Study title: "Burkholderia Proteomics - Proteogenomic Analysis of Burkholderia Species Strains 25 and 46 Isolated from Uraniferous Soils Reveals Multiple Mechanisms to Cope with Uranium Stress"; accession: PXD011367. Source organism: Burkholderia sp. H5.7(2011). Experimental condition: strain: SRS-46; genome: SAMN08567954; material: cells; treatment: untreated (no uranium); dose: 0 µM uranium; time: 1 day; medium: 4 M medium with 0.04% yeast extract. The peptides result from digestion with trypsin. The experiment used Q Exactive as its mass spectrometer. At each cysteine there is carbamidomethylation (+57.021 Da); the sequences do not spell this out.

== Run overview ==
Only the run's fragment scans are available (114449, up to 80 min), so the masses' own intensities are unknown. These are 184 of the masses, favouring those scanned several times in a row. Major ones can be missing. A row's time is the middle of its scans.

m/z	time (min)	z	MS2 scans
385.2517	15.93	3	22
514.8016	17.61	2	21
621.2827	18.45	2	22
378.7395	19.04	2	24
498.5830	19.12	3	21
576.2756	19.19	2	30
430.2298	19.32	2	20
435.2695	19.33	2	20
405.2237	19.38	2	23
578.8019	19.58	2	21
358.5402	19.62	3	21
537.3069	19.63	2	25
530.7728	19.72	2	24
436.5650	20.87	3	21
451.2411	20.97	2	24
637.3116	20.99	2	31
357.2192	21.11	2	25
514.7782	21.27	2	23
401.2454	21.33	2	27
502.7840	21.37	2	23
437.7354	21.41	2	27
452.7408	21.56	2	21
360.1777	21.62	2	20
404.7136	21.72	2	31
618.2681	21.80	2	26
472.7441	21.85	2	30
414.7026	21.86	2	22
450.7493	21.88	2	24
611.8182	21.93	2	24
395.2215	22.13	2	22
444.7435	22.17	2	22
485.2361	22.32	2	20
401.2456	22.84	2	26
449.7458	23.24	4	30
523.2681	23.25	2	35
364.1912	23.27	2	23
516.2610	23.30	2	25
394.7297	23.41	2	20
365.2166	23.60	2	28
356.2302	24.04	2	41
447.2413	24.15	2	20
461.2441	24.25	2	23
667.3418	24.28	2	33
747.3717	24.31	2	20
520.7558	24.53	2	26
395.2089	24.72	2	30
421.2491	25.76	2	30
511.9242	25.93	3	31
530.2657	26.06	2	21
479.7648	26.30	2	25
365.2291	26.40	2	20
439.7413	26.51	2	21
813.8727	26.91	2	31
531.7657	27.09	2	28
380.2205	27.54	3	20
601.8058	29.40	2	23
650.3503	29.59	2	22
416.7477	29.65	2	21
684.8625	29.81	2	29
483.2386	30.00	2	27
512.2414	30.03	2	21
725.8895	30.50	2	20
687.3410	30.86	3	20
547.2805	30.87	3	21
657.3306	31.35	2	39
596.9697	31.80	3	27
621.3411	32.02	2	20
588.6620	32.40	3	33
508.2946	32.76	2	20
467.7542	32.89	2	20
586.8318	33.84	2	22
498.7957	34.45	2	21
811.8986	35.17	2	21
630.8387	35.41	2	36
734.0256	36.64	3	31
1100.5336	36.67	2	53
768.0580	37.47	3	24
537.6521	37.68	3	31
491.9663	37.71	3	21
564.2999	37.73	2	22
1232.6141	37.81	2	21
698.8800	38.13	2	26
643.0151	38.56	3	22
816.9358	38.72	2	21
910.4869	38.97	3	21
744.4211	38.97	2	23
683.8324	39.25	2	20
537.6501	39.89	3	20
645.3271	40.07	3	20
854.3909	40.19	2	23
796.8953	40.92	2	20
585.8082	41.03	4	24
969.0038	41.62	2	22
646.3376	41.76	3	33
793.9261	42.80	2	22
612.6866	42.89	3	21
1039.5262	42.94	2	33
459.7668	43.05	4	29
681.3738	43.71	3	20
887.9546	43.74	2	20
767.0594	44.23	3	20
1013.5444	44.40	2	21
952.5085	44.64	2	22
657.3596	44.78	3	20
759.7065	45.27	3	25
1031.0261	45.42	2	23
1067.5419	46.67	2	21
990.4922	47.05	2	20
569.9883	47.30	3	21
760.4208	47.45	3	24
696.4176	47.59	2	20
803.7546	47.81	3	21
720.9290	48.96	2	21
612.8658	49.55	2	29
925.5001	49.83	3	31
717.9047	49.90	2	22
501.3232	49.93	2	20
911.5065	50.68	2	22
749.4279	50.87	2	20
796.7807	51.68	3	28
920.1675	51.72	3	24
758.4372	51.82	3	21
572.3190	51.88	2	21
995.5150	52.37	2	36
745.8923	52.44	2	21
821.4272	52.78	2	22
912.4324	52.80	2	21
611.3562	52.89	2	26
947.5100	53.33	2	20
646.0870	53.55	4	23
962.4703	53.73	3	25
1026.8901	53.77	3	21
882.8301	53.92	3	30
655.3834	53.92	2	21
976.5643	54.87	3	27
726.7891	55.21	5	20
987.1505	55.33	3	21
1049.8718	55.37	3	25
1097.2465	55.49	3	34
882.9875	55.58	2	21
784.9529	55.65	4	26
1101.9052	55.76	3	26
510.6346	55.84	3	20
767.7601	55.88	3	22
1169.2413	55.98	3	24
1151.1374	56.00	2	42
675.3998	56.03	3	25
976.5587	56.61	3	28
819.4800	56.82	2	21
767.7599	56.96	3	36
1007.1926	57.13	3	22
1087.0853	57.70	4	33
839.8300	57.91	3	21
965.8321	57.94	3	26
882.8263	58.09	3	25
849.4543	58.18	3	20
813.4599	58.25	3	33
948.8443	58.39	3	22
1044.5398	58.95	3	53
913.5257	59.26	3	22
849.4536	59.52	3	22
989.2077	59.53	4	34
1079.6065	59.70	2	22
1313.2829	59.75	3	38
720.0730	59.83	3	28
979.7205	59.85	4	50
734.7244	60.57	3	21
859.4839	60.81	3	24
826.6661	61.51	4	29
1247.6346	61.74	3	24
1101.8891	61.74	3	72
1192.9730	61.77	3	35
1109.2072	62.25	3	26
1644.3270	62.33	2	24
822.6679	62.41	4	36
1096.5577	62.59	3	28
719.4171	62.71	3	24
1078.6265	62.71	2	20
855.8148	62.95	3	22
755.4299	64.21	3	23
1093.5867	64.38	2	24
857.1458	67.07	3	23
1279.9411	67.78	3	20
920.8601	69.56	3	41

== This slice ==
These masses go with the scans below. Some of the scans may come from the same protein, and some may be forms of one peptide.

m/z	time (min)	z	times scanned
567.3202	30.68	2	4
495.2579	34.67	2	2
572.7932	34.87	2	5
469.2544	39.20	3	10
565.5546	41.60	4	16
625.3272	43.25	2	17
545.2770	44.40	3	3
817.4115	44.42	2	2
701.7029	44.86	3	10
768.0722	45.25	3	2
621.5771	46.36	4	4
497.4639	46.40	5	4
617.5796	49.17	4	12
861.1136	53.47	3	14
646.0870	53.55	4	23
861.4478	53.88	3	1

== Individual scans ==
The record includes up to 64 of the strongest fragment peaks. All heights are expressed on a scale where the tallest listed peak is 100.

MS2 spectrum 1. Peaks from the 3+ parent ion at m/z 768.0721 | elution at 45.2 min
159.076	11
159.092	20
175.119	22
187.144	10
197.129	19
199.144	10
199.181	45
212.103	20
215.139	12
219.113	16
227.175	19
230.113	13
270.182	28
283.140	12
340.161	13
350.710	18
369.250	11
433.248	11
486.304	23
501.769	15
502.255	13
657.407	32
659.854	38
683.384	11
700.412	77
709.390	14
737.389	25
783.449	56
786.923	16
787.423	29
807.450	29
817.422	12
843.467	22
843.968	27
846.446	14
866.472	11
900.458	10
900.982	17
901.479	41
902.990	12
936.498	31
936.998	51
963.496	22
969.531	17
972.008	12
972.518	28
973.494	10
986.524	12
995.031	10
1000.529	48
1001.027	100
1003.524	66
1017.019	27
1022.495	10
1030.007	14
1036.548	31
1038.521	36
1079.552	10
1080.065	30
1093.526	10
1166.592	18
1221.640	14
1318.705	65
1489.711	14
Candidates, best first:
1. LINDDVWNRDTFIPTVGK[+43.0058]R (less likely, 35%)
Source protein: Malate dehydrogenase (mdh, A0A117YVA9, Burkholderia ubonensis), if the peptide is right
Assignments:
y1: 175.119
y6: 700.412
y6(2+): 350.710
y14(2+): 866.472
y17(2+): 1038.521
b2: 227.175
b12: 1489.711
y6-NH3: 683.384
y17-NH3(2+): 1030.007
a2: 199.181
imm W: 159.092

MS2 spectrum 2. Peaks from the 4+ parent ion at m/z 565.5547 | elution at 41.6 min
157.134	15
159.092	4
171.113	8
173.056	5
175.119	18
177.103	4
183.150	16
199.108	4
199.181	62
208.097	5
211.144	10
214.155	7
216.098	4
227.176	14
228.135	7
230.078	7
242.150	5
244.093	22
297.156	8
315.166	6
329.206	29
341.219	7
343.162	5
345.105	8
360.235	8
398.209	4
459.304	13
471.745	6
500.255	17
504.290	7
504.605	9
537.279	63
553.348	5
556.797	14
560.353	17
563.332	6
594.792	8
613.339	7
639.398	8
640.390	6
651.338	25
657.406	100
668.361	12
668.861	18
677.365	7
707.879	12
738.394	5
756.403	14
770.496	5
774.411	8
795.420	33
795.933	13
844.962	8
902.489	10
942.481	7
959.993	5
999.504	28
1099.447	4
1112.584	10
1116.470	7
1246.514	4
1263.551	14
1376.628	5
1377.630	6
Candidates, best first:
1. LINDDVWNRDTFIPTVGKR (almost certain, 99%)
Source protein: Malate dehydrogenase (mdh, A0A117YVA9, Burkholderia ubonensis)
Assignments:
y1: 175.119
y3: 360.235
y4: 459.304
y5: 560.353
y6: 657.406
y6(2+): 329.206
y7: 770.496
y14(2+): 844.962
y15(2+): 902.489
y16(2+): 959.993
y18(4+): 537.279
b2: 227.176
b3: 341.219
y6-H2O: 639.398
a2: 199.181
int PT-CO: 171.113
int IP-CO: 183.150
int PT: 199.108
int IP: 211.144
int IN: 228.135
int ND: 230.078
int NDD: 345.105
imm W: 159.092
Probable co-eluting peptide: GDAVQLIGFGSFGSGKR, 3+, precursor 565.97. Ions: b2 173.056, b3 244.093, b4 343.162, y5 504.290, y7 738.394, y9 942.481, y10 999.504, y11 1112.584

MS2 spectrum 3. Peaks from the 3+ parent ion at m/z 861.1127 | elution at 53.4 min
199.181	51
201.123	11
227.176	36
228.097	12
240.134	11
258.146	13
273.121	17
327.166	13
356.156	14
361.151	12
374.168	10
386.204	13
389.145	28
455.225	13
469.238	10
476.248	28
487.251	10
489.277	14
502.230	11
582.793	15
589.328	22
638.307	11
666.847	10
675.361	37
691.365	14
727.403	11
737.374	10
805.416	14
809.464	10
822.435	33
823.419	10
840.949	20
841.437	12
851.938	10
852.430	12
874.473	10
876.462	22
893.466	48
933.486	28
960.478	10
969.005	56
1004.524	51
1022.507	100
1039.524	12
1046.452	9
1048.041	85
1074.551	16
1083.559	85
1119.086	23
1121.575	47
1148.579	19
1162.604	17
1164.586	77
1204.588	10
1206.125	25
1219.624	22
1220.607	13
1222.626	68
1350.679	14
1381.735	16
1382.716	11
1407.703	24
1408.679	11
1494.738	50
Candidates, best first:
1. GLSSAASAANAAIDHVRDWVLGTNGK (almost certain, 99%)
Source protein: Malate dehydrogenase (mdh, A0A117YVA9, Burkholderia ubonensis)
Assignments:
y5: 476.248
y6: 589.328
y8: 874.473
y12: 1381.735
y12(2+): 691.365
y14(2+): 805.416
y15(2+): 840.949
y16(2+): 876.462
y17(2+): 933.486
y18(2+): 969.005
y19(2+): 1004.524
y20(2+): 1048.041
y21(2+): 1083.559
y22(2+): 1119.086
y23(2+): 1162.604
y24(2+): 1206.125
b3: 258.146
b6: 487.251
y18-NH3(2+): 960.478
y20-NH3(2+): 1039.524
y21-H2O(2+): 1074.551
b3-H2O: 240.134
b4-H2O: 327.166
b6-H2O: 469.238
int GTN: 273.121
int LGTN: 386.204

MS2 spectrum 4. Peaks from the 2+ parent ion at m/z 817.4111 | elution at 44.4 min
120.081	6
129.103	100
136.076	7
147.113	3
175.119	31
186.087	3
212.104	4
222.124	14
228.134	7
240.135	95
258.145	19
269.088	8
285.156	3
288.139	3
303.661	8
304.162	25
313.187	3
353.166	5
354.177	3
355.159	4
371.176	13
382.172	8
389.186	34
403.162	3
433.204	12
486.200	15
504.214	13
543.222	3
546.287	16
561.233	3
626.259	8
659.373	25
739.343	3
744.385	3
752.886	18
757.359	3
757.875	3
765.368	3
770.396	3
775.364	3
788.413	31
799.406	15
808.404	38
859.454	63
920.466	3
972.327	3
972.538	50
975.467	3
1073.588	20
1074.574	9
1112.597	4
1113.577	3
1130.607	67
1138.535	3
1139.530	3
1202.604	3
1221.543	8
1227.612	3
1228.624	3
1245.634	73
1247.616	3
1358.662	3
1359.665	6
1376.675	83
Candidates, best first:
1. EKMDGTLAELLEER (almost certain, 99%)
Source protein: Malate dehydrogenase (mdh, A0A117YVA9, Burkholderia ubonensis)
Assignments:
y1: 175.119
y2: 304.162
y3: 433.204
y4: 546.287
y5: 659.373
y6: 788.413
y7: 859.454
y8: 972.538
y9: 1073.588
y10: 1130.607
y11: 1245.634
y12: 1376.675
y13(2+): 752.886
b2: 258.145
b3: 389.186
b4: 504.214
b5: 561.233
b7: 775.364
y10-H2O: 1112.597
y10-NH3: 1113.577
y11-H2O: 1227.612
y12-H2O: 1358.662
b2-H2O: 240.135
b3-H2O: 371.176
b4-H2O: 486.200
b5-H2O: 543.222
b7-H2O: 757.359
parent-H2O(2+): 808.404
y11-H2O+i: 1228.624

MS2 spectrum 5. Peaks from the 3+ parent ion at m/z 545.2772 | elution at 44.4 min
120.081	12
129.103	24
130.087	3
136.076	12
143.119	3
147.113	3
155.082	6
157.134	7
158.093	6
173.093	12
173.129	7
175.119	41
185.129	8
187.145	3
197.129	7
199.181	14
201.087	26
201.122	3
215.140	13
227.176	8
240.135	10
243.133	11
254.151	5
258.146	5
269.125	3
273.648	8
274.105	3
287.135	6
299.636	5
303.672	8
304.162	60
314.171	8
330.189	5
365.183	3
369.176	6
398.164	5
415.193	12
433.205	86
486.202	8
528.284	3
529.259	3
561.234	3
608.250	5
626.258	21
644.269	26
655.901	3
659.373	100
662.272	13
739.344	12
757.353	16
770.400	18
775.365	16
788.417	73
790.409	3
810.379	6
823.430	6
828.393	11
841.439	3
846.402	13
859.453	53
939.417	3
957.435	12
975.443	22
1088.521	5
Same neutral mass as scan 4, at another charge and at about the same time. Recurring here: that scan's b5, b7, y1, y2, y3, y5, y6 and y7.
Candidates, best first:
1. EKMDGTLAELLEER (almost certain, 99%)
Source protein: Malate dehydrogenase (mdh, A0A117YVA9, Burkholderia ubonensis)
Assignments:
y1: 175.119
y2: 304.162
y3: 433.205
y4(2+): 273.648
y5: 659.373
y5(2+): 330.189
y6: 788.417
y7: 859.453
b2: 258.146
b5: 561.234
b7: 775.365
b8: 846.402
b9: 975.443
b10: 1088.521
y1-NH3: 158.093
y2-NH3: 287.135
y3-H2O: 415.193
y4-H2O: 528.284
y4-NH3: 529.259
y6-H2O: 770.400
y7-H2O: 841.439
b2-H2O: 240.135
b4-H2O: 486.202
b6-H2O: 644.269
b7-H2O: 757.353
b8-H2O: 828.393
b9-H2O: 957.435
int LA-CO: 157.134
int AE-CO: 173.093
int LA: 185.129
int TL-CO: 187.145
int TL-H2O: 197.129
int LL-CO: 199.181
int AE: 201.087
int TL: 215.140
int LL: 227.176
int EL: 243.133
int DGT: 274.105
int LAE: 314.171

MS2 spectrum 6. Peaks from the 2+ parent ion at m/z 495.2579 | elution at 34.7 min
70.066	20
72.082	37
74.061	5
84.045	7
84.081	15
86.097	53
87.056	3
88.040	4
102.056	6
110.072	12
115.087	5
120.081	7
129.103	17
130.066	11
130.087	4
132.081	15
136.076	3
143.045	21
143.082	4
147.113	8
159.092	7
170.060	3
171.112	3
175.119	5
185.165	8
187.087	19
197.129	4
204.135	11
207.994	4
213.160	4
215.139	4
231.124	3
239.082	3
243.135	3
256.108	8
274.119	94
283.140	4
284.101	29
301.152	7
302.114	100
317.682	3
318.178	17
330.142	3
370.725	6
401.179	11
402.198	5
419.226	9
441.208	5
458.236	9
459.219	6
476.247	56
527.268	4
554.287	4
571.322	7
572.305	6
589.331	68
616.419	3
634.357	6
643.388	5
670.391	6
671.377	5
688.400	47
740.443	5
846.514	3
Candidates, best first:
1. DWVLGTNGK (almost certain, 99%)
Source protein: Malate dehydrogenase (mdh, A0A117YVA9, Burkholderia ubonensis)
Assignments:
y1: 147.113
y2: 204.135
y3: 318.178
y4: 419.226
y5: 476.247
y6: 589.331
y7: 688.400
b2: 302.114
b3: 401.179
y1-H2O: 129.103
y1-NH3: 130.087
y3-NH3: 301.152
y4-NH3: 402.198
y5-H2O: 458.236
y5-NH3: 459.219
y6-H2O: 571.322
y6-NH3: 572.305
y7-H2O: 670.391
y7-NH3: 671.377
b2-H2O: 284.101
a1: 88.040
a2: 274.119
int LG: 171.112
int VL-CO: 185.165
int VL: 213.160
int GTNG: 330.142
imm V: 72.082
imm T: 74.061
imm K-NH3: 84.081
imm L/I: 86.097
imm N: 87.056
imm W: 159.092

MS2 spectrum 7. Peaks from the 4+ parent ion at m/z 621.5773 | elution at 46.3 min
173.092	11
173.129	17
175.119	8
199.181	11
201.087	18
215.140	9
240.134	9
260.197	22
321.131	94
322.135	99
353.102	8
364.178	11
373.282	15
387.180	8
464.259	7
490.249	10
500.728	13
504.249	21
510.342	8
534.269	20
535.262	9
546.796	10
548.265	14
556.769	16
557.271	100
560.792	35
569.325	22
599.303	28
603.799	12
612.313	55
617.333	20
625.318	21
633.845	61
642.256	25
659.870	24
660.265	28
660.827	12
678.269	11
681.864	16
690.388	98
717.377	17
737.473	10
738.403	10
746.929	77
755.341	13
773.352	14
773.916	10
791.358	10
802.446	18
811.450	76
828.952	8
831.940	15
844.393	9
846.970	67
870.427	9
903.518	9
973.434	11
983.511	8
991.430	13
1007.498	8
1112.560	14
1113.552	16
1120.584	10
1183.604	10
Candidates, best first:
1. EKM[+15.9949]DGTLAELLEERDGVAHLLK (almost certain, 99%)
Source protein: Malate dehydrogenase (mdh, A0A117YVA9, Burkholderia ubonensis)
Assignments:
y2: 260.197
y3: 373.282
y4: 510.342
y7: 737.473
y10(2+): 569.325
y11(2+): 633.845
y12(2+): 690.388
y13(2+): 746.929
y14(2+): 811.450
y15(2+): 846.970
y16(2+): 903.518
b7: 791.358
b20(2+): 1112.560
y14-H2O(2+): 802.446
b2-H2O: 240.134
b6-H2O: 660.265
b7-H2O: 773.352
b7-H2O(2+): 387.180
b8-H2O: 844.393
b9-H2O: 973.434
int AE-CO: 173.092
int AE: 201.087
int TL: 215.140

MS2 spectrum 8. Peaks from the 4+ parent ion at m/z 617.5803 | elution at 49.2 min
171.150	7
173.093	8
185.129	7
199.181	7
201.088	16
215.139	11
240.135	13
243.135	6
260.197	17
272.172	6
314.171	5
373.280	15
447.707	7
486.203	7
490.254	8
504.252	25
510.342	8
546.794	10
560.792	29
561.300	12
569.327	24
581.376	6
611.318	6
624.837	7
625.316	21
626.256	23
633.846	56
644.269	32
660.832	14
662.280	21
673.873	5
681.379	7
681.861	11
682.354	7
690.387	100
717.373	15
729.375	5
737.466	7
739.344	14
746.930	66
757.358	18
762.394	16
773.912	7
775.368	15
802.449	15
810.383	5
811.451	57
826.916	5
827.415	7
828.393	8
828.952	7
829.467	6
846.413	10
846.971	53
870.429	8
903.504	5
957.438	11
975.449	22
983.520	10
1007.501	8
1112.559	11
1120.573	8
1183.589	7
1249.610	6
Compared with scan 7, this peptide measures about 15.99 Da lighter. The peaks in common include that scan's y7, y10(2+), y11(2+), y12(2+), y13(2+), y14(2+), y15(2+) and y16(2+). Moved by the same mass: scan 7's b7 to 775.368.
Candidates, best first:
1. EKMDGTLAELLEERDGVAHLLK (almost certain, 99%)
Source protein: Malate dehydrogenase (mdh, A0A117YVA9, Burkholderia ubonensis)
Assignments:
y2: 260.197
y3: 373.280
y4: 510.342
y5: 581.376
y7: 737.466
y10(2+): 569.327
y11(2+): 633.846
y12(2+): 690.387
y13(2+): 746.930
y14(2+): 811.451
y15(2+): 846.971
y16(2+): 903.504
b6: 662.280
b7: 775.368
b8: 846.413
b9: 975.449
y11-H2O(2+): 624.837
y12-H2O(2+): 681.379
y14-H2O(2+): 802.449
b2-H2O: 240.135
b4-H2O: 486.203
b6-H2O: 644.269
b7-H2O: 757.358
b8-H2O: 828.393
b9-H2O: 957.438
b11-H2O: 1183.589
int AE-CO: 173.093
int LA: 185.129
int AE: 201.088
int TL: 215.139
int EL: 243.135
int LAE: 314.171

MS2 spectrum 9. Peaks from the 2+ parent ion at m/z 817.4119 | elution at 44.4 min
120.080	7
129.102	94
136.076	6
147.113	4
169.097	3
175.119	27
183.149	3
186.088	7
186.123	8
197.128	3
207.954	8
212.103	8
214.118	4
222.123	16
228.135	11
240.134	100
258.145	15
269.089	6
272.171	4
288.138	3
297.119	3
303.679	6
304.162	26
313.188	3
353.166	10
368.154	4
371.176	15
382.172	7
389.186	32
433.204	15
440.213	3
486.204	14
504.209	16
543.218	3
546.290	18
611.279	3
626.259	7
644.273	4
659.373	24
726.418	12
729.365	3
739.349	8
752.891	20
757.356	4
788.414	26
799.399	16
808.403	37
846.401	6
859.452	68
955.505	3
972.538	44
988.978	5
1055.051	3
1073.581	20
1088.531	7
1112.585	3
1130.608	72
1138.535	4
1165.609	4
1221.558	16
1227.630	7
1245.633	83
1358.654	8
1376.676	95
The same neutral mass as scan 5, in a different charge state and at about the same time. The peaks in common include that scan's b8, b10, y1, y2, y3, y5, y6 and y7.
Candidates, best first:
1. EKMDGTLAELLEER (almost certain, 99%)
Source protein: Malate dehydrogenase (mdh, A0A117YVA9, Burkholderia ubonensis)
Assignments:
y1: 175.119
y2: 304.162
y3: 433.204
y4: 546.290
y5: 659.373
y6: 788.414
y7: 859.452
y8: 972.538
y9: 1073.581
y10: 1130.608
y11: 1245.633
y12: 1376.676
y13(2+): 752.891
b2: 258.145
b3: 389.186
b4: 504.209
b8: 846.401
b10: 1088.531
y8-NH3: 955.505
y10-H2O: 1112.585
y11-H2O: 1227.630
y12-H2O: 1358.654
b2-H2O: 240.134
b3-H2O: 371.176
b4-H2O: 486.204
b5-H2O: 543.218
b6-H2O: 644.273
b7-H2O: 757.356
parent-H2O(2+): 808.403

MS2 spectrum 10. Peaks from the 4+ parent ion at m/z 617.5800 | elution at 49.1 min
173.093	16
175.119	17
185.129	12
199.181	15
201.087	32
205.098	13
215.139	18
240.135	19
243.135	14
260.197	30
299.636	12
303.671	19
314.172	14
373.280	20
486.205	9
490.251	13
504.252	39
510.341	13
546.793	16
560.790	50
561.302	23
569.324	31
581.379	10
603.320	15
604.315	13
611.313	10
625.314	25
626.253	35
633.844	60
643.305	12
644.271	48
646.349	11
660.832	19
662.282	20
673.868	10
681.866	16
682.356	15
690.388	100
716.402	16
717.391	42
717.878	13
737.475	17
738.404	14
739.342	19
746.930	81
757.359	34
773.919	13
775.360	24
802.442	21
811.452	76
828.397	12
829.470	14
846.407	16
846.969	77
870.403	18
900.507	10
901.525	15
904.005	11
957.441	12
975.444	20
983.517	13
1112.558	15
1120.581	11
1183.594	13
Same precursor as scan 8 and at about the same time. Shared peaks include scan 8's y5, y7, y10(2+), y11(2+), y12(2+), y13(2+), y14(2+) and y15(2+).
Candidates, best first:
1. EKMDGTLAELLEERDGVAHLLK (almost certain, 99%)
Source protein: Malate dehydrogenase (mdh, A0A117YVA9, Burkholderia ubonensis)
Assignments:
y2: 260.197
y3: 373.280
y4: 510.341
y5: 581.379
y7: 737.475
y10(2+): 569.324
y11(2+): 633.844
y12(2+): 690.388
y13(2+): 746.930
y14(2+): 811.452
y15(2+): 846.969
b6: 662.282
b7: 775.360
b8: 846.407
b9: 975.444
y14-H2O(2+): 802.442
b2-H2O: 240.135
b4-H2O: 486.205
b6-H2O: 644.271
b7-H2O: 757.359
b8-H2O: 828.397
b9-H2O: 957.441
b11-H2O: 1183.594
int AE-CO: 173.093
int LA: 185.129
int AE: 201.087
int TL: 215.139
int EL: 243.135
int LAE: 314.172

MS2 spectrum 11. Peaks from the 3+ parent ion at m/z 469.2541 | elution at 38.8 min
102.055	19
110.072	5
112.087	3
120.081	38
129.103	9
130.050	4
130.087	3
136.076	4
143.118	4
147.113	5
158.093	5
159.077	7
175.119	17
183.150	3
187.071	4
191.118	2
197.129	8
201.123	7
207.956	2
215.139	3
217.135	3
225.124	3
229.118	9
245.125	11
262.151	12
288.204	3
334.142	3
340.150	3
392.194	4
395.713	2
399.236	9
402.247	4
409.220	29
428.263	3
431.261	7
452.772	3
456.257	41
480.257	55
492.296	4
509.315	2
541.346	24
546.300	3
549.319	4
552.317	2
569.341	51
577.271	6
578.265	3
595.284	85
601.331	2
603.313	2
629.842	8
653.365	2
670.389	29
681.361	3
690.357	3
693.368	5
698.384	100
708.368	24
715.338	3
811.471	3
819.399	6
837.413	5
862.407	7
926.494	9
Candidates, best first:
1. RIEGLEIDAFSR (almost certain, 99%)
Source protein: Malate dehydrogenase (mdh, A0A117YVA9, Burkholderia ubonensis)
Assignments:
y1: 175.119
y2: 262.151
y3: 409.220
y4: 480.257
y5: 595.284
y6: 708.368
y7: 837.413
b3: 399.236
b4: 456.257
b5: 569.341
b6: 698.384
b7: 811.471
b8: 926.494
y1-NH3: 158.093
y2-NH3: 245.125
y3-NH3: 392.194
y5-H2O: 577.271
y6-H2O: 690.357
y7-H2O: 819.399
b3-H2O(2+): 191.118
b5-NH3: 552.317
b6-NH3: 681.361
a4: 428.263
a5: 541.346
a6: 670.389
int EG-CO: 159.077
int EG: 187.071
int ID-CO: 201.123
int ID: 229.118
int DAF: 334.142
imm E: 102.055
imm R-NH3: 112.087
imm F: 120.081

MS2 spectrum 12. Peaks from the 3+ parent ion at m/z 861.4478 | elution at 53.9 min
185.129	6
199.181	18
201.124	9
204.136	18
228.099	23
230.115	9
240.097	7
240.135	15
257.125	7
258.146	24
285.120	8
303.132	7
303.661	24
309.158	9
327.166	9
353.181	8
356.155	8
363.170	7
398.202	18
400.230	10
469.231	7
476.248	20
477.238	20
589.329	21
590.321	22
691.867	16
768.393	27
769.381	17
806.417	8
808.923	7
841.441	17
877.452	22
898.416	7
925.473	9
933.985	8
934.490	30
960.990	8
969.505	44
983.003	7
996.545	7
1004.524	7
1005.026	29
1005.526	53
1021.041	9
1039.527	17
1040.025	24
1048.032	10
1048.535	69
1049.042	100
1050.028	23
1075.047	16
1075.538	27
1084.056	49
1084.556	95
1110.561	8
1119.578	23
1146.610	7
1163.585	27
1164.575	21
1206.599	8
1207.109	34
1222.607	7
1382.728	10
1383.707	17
Relative to scan 3, the neutral mass is about 1.01 Da heavier. The peaks in common include that scan's b3. Moved by the same mass, divided by the ion's charge: that scan's y6 to 590.321, y12 to 1382.728, y12(2+) to 691.867, y15(2+) to 841.441, y17(2+) to 933.985.
Candidates, best first:
1. GLSSAASAANAAIDHVRDWVLGTN[+0.9840]GK (more likely than not, 80%)
Source protein: Malate dehydrogenase (mdh, A0A117YVA9, Burkholderia ubonensis), if the peptide is right
Assignments:
y2: 204.136
y5: 477.238
y6: 590.321
y10: 1146.610
y12: 1382.728
y12(2+): 691.867
y15(2+): 841.441
y17(2+): 933.985
y18(2+): 969.505
y19(2+): 1005.026
y20(2+): 1048.535
y21(2+): 1084.056
y22(2+): 1119.578
y24(2+): 1206.599
b3: 258.146
y5-H2O(2+): 230.115
y17-NH3(2+): 925.473
y18-NH3(2+): 960.990
y20-H2O(2+): 1039.527
y20-NH3(2+): 1040.025
y21-H2O(2+): 1075.047
y21-NH3(2+): 1075.538
y22-H2O(2+): 1110.561
b3-H2O: 240.135
b4-H2O: 327.166
b5-H2O: 398.202
int AI: 185.129
int LS: 201.124
int AAN: 257.125
y19(2+)+i: 1005.526
y20(2+)+i: 1049.042
y21(2+)+i: 1084.556

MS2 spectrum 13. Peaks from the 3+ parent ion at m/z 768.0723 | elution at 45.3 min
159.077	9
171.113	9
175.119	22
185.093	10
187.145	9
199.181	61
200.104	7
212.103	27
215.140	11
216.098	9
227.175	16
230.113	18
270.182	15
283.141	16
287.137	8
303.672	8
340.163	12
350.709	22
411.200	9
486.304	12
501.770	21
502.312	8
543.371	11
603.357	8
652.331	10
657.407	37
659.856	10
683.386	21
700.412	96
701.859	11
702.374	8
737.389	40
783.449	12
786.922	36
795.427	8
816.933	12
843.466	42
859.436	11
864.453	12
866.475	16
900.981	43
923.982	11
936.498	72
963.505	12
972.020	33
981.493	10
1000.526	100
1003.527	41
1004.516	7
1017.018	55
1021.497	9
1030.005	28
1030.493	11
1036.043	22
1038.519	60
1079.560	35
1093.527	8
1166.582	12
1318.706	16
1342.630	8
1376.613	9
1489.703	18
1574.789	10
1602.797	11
Compared with scan 2, this peptide measures about 43.01 Da heavier. Shared peaks include that scan's b2 and y1. Moved by the same mass, divided by the ion's charge: scan 2's y4 to 502.312, y5 to 603.357, y6 to 700.412, y6(2+) to 350.709, y14(2+) to 866.475.
Candidates, best first:
1. LINDDVWNRDTFIPTVGK[+43.0058]R (more likely than not, 80%)
Source protein: Malate dehydrogenase (mdh, A0A117YVA9, Burkholderia ubonensis), if the peptide is right
Assignments:
y1: 175.119
y4: 502.312
y5: 603.357
y6: 700.412
y6(2+): 350.709
y13(2+): 816.933
y14(2+): 866.475
y15(2+): 923.982
y16(2+): 981.493
y17(2+): 1038.519
b2: 227.175
b11: 1342.630
b12: 1489.703
b13: 1602.797
y6-NH3: 683.386
y17-NH3(2+): 1030.005
b6-H2O: 652.331
a2: 199.181
a13: 1574.789

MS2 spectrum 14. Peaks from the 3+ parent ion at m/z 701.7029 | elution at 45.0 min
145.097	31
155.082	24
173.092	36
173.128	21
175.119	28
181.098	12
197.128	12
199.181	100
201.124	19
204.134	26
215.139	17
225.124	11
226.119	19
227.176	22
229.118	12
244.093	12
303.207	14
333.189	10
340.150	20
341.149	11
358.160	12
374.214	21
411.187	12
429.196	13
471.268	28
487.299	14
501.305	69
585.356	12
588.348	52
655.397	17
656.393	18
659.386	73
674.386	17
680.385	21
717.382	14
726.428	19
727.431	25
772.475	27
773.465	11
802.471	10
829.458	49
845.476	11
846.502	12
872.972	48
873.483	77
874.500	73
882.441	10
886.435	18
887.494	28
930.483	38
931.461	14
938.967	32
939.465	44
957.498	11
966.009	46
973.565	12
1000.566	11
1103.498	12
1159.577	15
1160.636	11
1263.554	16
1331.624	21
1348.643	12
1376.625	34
Relative to scan 2, this peptide measures about 156.10 Da lighter. The peaks in common include scan 2's b2. Shifted by that mass: that scan's y3 to 204.134 (y2 here), y4 to 303.207 (y3 here), y6 to 501.305 (y5 here).
Candidates, best first:
1. LINDDVWNRDTFIPTVGK (highly likely, 90%)
Source protein: Malate dehydrogenase (mdh, A0A117YVA9, Burkholderia ubonensis)
Assignments:
y2: 204.134
y3: 303.207
y5: 501.305
y12(2+): 717.382
y16(2+): 938.967
b2: 227.176
y8-NH3: 845.476
a2: 199.181
y16(2+)+i: 939.465
Probable co-eluting peptide: ELDAVFAALPAQR, 2+, precursor 700.88. Ions: y1 175.119, b3 358.160, y3 374.214, y4 471.268, y7 726.428

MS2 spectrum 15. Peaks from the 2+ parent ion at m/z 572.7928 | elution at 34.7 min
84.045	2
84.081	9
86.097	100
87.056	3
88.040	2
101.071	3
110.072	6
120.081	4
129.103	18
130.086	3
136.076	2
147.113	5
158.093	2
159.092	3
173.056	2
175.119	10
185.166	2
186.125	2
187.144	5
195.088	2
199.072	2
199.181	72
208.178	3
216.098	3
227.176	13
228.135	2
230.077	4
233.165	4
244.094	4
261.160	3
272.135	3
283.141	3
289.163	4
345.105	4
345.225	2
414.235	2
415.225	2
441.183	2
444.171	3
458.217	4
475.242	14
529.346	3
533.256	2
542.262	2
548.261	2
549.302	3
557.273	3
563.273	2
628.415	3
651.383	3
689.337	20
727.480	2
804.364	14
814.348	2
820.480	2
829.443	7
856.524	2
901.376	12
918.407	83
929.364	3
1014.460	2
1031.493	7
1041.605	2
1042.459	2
Candidates, best first:
1. LINDDVWNR (almost certain, 99%)
Source protein: Malate dehydrogenase (mdh, A0A117YVA9, Burkholderia ubonensis)
Assignments:
y1: 175.119
y2: 289.163
y3: 475.242
y5: 689.337
y6: 804.364
y7: 918.407
y8: 1031.493
b2: 227.176
y1-NH3: 158.093
y2-NH3: 272.135
y3-NH3: 458.217
y7-NH3: 901.376
y8-NH3: 1014.460
a2: 199.181
int IN: 228.135
int ND: 230.077
int NDD: 345.105
int NDDV: 444.171
imm L/I: 86.097
imm N: 87.056
imm D: 88.040
imm W: 159.092

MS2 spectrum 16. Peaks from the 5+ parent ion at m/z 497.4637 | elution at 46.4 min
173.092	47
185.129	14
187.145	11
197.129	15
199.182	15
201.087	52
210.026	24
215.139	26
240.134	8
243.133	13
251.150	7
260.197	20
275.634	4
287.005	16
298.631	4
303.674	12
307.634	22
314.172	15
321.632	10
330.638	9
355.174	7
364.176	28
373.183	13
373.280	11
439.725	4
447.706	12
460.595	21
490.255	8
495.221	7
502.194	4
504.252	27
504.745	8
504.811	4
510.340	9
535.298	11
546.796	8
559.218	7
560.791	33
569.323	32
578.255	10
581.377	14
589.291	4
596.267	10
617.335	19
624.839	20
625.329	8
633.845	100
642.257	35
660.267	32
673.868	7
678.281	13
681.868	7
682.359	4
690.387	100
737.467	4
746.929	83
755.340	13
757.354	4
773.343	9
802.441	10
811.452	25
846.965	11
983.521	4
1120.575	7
Same neutral mass as scan 7, at another charge and at about the same time. The peaks in common include scan 7's y4, y7, y10(2+), y11(2+), y12(2+), y13(2+), y14(2+) and y15(2+).
Candidates, best first:
1. EKM[+15.9949]DGTLAELLEERDGVAHLLK (almost certain, 99%)
Source protein: Malate dehydrogenase (mdh, A0A117YVA9, Burkholderia ubonensis)
Assignments:
y2: 260.197
y3: 373.280
y3(2+): 187.145
y4: 510.340
y5: 581.377
y7: 737.467
y10(2+): 569.323
y11(2+): 633.845
y12(2+): 690.387
y12(3+): 460.595
y13(2+): 746.929
y14(2+): 811.452
y15(2+): 846.965
b6: 678.281
y11-H2O(2+): 624.839
y11-NH3(2+): 625.329
y12-NH3(2+): 681.868
y14-H2O(2+): 802.441
b2-H2O: 240.134
b4-H2O: 502.194
b5-H2O: 559.218
b6-H2O: 660.267
b6-H2O(2+): 330.638
int AE-CO: 173.092
int LA: 185.129
int TL-H2O: 197.129
int AE: 201.087
int TL: 215.139
int EL: 243.133
int HL: 251.150
int LAE: 314.172

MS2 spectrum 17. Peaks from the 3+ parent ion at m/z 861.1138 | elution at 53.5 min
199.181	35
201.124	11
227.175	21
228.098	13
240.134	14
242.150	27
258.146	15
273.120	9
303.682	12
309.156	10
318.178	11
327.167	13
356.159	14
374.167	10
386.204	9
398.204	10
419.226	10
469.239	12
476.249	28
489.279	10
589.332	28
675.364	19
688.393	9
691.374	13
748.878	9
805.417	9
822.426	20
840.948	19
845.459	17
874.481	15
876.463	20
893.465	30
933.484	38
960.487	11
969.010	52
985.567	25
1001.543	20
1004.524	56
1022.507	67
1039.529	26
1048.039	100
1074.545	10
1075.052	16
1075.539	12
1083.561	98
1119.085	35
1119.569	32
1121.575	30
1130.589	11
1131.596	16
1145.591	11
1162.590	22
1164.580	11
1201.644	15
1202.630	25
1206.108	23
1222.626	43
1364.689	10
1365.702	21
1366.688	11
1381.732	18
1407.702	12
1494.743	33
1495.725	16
The same precursor as scan 3 and at about the same time. Recurring here: that scan's y17(2+), y18(2+), y19(2+), y20(2+), y21(2+), y22(2+), y23(2+) and y24(2+).
Candidates, best first:
1. GLSSAASAANAAIDHVRDWVLGTNGK (almost certain, 99%)
Source protein: Malate dehydrogenase (mdh, A0A117YVA9, Burkholderia ubonensis)
Assignments:
y3: 318.178
y4: 419.226
y5: 476.249
y6: 589.332
y7: 688.393
y8: 874.481
y10: 1145.591
y12: 1381.732
y12(2+): 691.374
y13(2+): 748.878
y14(2+): 805.417
y15(2+): 840.948
y16(2+): 876.463
y17(2+): 933.484
y18(2+): 969.010
y19(2+): 1004.524
y20(2+): 1048.039
y21(2+): 1083.561
y22(2+): 1119.085
y23(2+): 1162.590
y24(2+): 1206.108
b3: 258.146
y12-NH3: 1364.689
y18-NH3(2+): 960.487
y20-NH3(2+): 1039.529
y21-H2O(2+): 1074.545
y21-NH3(2+): 1075.052
b3-H2O: 240.134
b4-H2O: 327.167
b5-H2O: 398.204
b6-H2O: 469.239
int LS: 201.124
int GTN: 273.120
int LGTN: 386.204

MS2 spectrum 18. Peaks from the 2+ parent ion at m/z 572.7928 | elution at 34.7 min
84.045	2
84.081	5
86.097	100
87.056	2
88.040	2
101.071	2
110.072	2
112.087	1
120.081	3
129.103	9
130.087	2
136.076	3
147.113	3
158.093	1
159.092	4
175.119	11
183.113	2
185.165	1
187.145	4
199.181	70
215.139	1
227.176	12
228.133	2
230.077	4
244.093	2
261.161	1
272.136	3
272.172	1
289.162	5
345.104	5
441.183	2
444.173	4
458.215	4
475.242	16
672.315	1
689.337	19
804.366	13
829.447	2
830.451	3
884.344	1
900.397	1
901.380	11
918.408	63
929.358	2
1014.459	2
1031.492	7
The same precursor as scan 15 and at about the same time. The peaks in common include scan 15's b2, y1, y2, y3, y5, y6, y7 and y8.
Candidates, best first:
1. LINDDVWNR (almost certain, 99%)
Source protein: Malate dehydrogenase (mdh, A0A117YVA9, Burkholderia ubonensis)
Assignments:
y1: 175.119
y2: 289.162
y3: 475.242
y5: 689.337
y6: 804.366
y7: 918.408
y8: 1031.492
b2: 227.176
y1-NH3: 158.093
y2-NH3: 272.136
y3-NH3: 458.215
y5-NH3: 672.315
y7-H2O: 900.397
y7-NH3: 901.380
y8-NH3: 1014.459
a2: 199.181
int IN: 228.133
int ND: 230.077
int NDD: 345.104
int NDDV: 444.173
imm L/I: 86.097
imm N: 87.056
imm D: 88.040
imm R-NH3: 112.087
imm W: 159.092

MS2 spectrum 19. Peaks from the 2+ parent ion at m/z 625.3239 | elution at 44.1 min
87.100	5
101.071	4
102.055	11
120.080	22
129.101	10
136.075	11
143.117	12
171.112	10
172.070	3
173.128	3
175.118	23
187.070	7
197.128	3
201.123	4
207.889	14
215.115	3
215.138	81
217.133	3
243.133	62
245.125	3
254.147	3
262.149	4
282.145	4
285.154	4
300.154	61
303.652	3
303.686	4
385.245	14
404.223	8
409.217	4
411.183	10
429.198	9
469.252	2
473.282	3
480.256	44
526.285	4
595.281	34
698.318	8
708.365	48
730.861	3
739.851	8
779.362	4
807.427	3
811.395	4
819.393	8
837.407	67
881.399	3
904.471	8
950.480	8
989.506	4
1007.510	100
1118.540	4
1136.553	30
Relative to scan 11, the neutral mass is about 156.11 Da lighter. Shared peaks include scan 11's y1, y2, y3, y4, y5, y6 and y7. Moved by the same mass: scan 11's b3 to 243.133 (b2 here), b4 to 300.154 (b3 here).
Candidates, best first:
1. IEGLEIDAFSR (almost certain, 99%)
Source protein: Malate dehydrogenase (mdh, A0A117YVA9, Burkholderia ubonensis)
Assignments:
y1: 175.118
y2: 262.149
y3: 409.217
y4: 480.256
y5: 595.281
y6: 708.365
y7: 837.407
y8: 950.480
y9: 1007.510
y10: 1136.553
b2: 243.133
b3: 300.154
y2-NH3: 245.125
y7-H2O: 819.393
y9-H2O: 989.506
y10-H2O: 1118.540
b3-H2O: 282.145
a2: 215.138
int GL-CO: 143.117
int GL: 171.112
int EG: 187.070
int EGLE: 429.198
imm E: 102.055
imm F: 120.080

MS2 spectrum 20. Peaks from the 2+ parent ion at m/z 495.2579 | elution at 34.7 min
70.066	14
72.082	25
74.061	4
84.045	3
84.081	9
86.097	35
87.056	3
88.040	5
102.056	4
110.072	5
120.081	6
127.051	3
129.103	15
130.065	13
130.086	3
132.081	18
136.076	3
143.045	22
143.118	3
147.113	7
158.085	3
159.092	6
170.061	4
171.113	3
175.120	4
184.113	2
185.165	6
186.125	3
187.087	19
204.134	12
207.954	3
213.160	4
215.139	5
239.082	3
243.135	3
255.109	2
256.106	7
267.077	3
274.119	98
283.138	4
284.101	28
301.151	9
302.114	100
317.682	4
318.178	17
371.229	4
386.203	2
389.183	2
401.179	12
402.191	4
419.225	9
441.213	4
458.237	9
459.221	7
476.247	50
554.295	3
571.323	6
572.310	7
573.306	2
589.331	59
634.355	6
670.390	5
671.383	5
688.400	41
The same precursor as scan 6 and at about the same time. Shared peaks include scan 6's b3, y1, y2, y3, y4, y5, y6 and y7.
Candidates, best first:
1. DWVLGTNGK (almost certain, 99%)
Source protein: Malate dehydrogenase (mdh, A0A117YVA9, Burkholderia ubonensis)
Assignments:
y1: 147.113
y2: 204.134
y3: 318.178
y4: 419.225
y5: 476.247
y6: 589.331
y7: 688.400
b2: 302.114
b3: 401.179
y1-H2O: 129.103
y1-NH3: 130.086
y2-H2O: 186.125
y3-NH3: 301.151
y5-H2O: 458.237
y5-NH3: 459.221
y6-H2O: 571.323
y6-NH3: 572.310
y7-H2O: 670.390
b2-H2O: 284.101
a1: 88.040
a2: 274.119
int LG-CO: 143.118
int LG: 171.113
int VL-CO: 185.165
int VL: 213.160
int VLGT: 371.229
int LGTN: 386.203
imm V: 72.082
imm T: 74.061
imm K-NH3: 84.081
imm L/I: 86.097
imm N: 87.056
imm W: 159.092

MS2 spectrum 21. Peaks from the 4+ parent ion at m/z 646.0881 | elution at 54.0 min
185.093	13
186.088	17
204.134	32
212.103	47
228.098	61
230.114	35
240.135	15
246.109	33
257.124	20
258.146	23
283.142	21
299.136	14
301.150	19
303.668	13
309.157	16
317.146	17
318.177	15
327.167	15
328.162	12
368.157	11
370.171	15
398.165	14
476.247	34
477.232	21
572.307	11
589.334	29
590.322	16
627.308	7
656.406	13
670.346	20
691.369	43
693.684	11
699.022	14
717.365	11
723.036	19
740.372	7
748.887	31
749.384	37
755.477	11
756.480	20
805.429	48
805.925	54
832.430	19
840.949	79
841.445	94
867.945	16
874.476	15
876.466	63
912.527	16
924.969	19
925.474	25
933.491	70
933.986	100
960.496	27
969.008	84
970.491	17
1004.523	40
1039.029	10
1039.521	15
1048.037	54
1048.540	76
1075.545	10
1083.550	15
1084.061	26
The same neutral mass as scan 17, in a different charge state and at about the same time. Recurring here: scan 17's y14(2+), y15(2+), y16(2+), y17(2+), y18(2+), y19(2+), y20(2+) and y21(2+).
Candidates, best first:
1. GLSSAASAANAAIDHVRDWVLGTNGK (almost certain, 99%)
Source protein: Malate dehydrogenase (mdh, A0A117YVA9, Burkholderia ubonensis)
Assignments:
y2: 204.134
y3: 318.177
y5: 476.247
y6: 589.334
y8: 874.476
y12(2+): 691.369
y13(2+): 748.887
y14(2+): 805.429
y15(2+): 840.949
y16(2+): 876.466
y17(2+): 933.491
y18(2+): 969.008
y19(2+): 1004.523
y20(2+): 1048.037
y20(3+): 699.022
y21(2+): 1083.550
b3: 258.146
y3-NH3: 301.150
y5-NH3(2+): 230.114
y6-NH3: 572.307
y13-NH3(2+): 740.372
y15-NH3(2+): 832.430
y16-NH3(2+): 867.945
y17-NH3(2+): 924.969
y18-NH3(2+): 960.496
y20-H2O(2+): 1039.029
y20-NH3(2+): 1039.521
b3-H2O: 240.135
b4-H2O: 327.167
b8-H2O: 627.308
int AN: 186.088
int SSA-H2O: 228.098
int SSA: 246.109
int AAN: 257.124
int SSAA: 317.146
int AANA: 328.162
y13(2+)+i: 749.384
y14(2+)+i: 805.925
y15(2+)+i: 841.445
y17-NH3(2+)+i: 925.474
y17(2+)+i: 933.986
y20(2+)+i: 1048.540
y21(2+)+i: 1084.061

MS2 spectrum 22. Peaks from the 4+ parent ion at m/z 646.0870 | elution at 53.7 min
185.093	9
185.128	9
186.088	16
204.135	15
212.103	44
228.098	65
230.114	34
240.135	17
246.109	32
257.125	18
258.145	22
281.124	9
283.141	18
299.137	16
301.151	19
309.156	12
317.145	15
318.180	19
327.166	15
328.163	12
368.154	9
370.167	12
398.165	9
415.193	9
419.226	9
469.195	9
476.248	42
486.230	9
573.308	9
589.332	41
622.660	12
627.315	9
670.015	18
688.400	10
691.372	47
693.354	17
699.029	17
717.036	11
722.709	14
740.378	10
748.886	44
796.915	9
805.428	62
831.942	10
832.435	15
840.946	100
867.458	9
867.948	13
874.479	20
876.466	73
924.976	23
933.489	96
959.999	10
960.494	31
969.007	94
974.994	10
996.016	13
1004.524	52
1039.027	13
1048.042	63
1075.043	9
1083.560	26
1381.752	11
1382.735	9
The same neutral mass as scan 17, at another charge and at about the same time. Recurring here: scan 17's y14(2+), y15(2+), y16(2+), y17(2+), y18(2+), y19(2+), y20(2+) and y21(2+).
Candidates, best first:
1. GLSSAASAANAAIDHVRDWVLGTNGK (almost certain, 99%)
Source protein: Malate dehydrogenase (mdh, A0A117YVA9, Burkholderia ubonensis)
Assignments:
y2: 204.135
y3: 318.180
y4: 419.226
y5: 476.248
y6: 589.332
y7: 688.400
y8: 874.479
y10(2+): 573.308
y12(2+): 691.372
y13(2+): 748.886
y14(2+): 805.428
y15(2+): 840.946
y16(2+): 876.466
y17(2+): 933.489
y17(3+): 622.660
y18(2+): 969.007
y19(2+): 1004.524
y19(3+): 670.015
y20(2+): 1048.042
y20(3+): 699.029
y21(2+): 1083.560
y21(3+): 722.709
b3: 258.145
b17(2+): 796.915
y3-NH3: 301.151
y5-NH3(2+): 230.114
y13-NH3(2+): 740.378
y15-H2O(2+): 831.942
y15-NH3(2+): 832.435
y16-H2O(2+): 867.458
y16-NH3(2+): 867.948
y17-NH3(2+): 924.976
y18-H2O(2+): 959.999
y18-NH3(2+): 960.494
y19-NH3(2+): 996.016
y20-H2O(2+): 1039.027
y21-NH3(2+): 1075.043
b3-H2O: 240.135
b4-H2O: 327.166
b8-H2O: 627.315
int AI: 185.128
int AN: 186.088
int SSA-H2O: 228.098
int SSA: 246.109
int AAN: 257.125
int SSAA: 317.145
int AANA: 328.163

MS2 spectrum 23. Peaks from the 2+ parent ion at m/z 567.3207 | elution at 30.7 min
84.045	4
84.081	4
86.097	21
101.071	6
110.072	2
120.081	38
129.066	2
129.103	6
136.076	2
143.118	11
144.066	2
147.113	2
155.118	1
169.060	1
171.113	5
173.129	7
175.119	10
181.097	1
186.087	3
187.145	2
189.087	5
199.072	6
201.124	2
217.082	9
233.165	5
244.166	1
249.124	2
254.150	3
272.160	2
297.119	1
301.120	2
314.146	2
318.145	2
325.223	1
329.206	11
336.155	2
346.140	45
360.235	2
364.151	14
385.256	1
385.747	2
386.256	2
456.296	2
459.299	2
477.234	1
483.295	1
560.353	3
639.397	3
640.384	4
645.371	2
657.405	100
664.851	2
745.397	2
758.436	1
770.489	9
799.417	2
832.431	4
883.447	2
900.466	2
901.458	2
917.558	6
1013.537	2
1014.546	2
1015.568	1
Against scan 2, this peptide measures about 1125.56 Da lighter. Shared peaks include scan 2's y1, y3, y4, y5, y6, y6(2+) and y7.
Candidates, best first:
1. DTFIPTVGKR (almost certain, 99%)
Source protein: Malate dehydrogenase (mdh, A0A117YVA9, Burkholderia ubonensis)
Assignments:
y1: 175.119
y3: 360.235
y4: 459.299
y5: 560.353
y6: 657.405
y6(2+): 329.206
y7: 770.489
y7(2+): 385.747
y8: 917.558
b2: 217.082
b3: 364.151
b4: 477.234
y6-H2O: 639.397
y6-NH3: 640.384
b2-H2O: 199.072
b3-H2O: 346.140
a2: 189.087
a3: 336.155
int TV-CO: 173.129
int TV: 201.124
int TF: 249.124
int PTVGK: 483.295
imm K-NH3: 84.081
imm L/I: 86.097
imm F: 120.081

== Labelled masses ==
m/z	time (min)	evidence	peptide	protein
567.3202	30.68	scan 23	DTFIPTVGKR	mdh
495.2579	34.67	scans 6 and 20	DWVLGTNGK	mdh
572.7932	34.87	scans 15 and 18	LINDDVWNR	mdh
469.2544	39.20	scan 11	RIEGLEIDAFSR	mdh
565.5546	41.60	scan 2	LINDDVWNRDTFIPTVGKR	mdh
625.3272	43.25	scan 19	IEGLEIDAFSR	mdh
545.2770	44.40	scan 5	EKMDGTLAELLEER	mdh
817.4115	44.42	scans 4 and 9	EKMDGTLAELLEER	mdh
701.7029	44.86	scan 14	LINDDVWNRDTFIPTVGK	mdh
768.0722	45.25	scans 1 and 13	LINDDVWNRDTFIPTVGK[+43.0058]R (uncertain)	mdh, if the peptide is right
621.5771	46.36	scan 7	EKM[+15.9949]DGTLAELLEERDGVAHLLK	mdh
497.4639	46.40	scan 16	EKM[+15.9949]DGTLAELLEERDGVAHLLK	mdh
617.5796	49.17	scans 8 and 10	EKMDGTLAELLEERDGVAHLLK	mdh
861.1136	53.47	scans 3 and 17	GLSSAASAANAAIDHVRDWVLGTNGK	mdh
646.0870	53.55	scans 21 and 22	GLSSAASAANAAIDHVRDWVLGTNGK	mdh
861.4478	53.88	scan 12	GLSSAASAANAAIDHVRDWVLGTN[+0.9840]GK (uncertain)	mdh, if the peptide is right

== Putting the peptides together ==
- Scans 2, 3, 4, 5, 6, 7, 8, 9, 10, 11, 14, 15, 16, 17, 18, 19, 20, 21, 22 and 23: 10 peptides of Malate dehydrogenase (mdh, A0A117YVA9, Burkholderia ubonensis). These scans cover residues 209-227, 236-261 and 294-327 of its 327 residues. Scans 1, 12 and 13 may belong here too.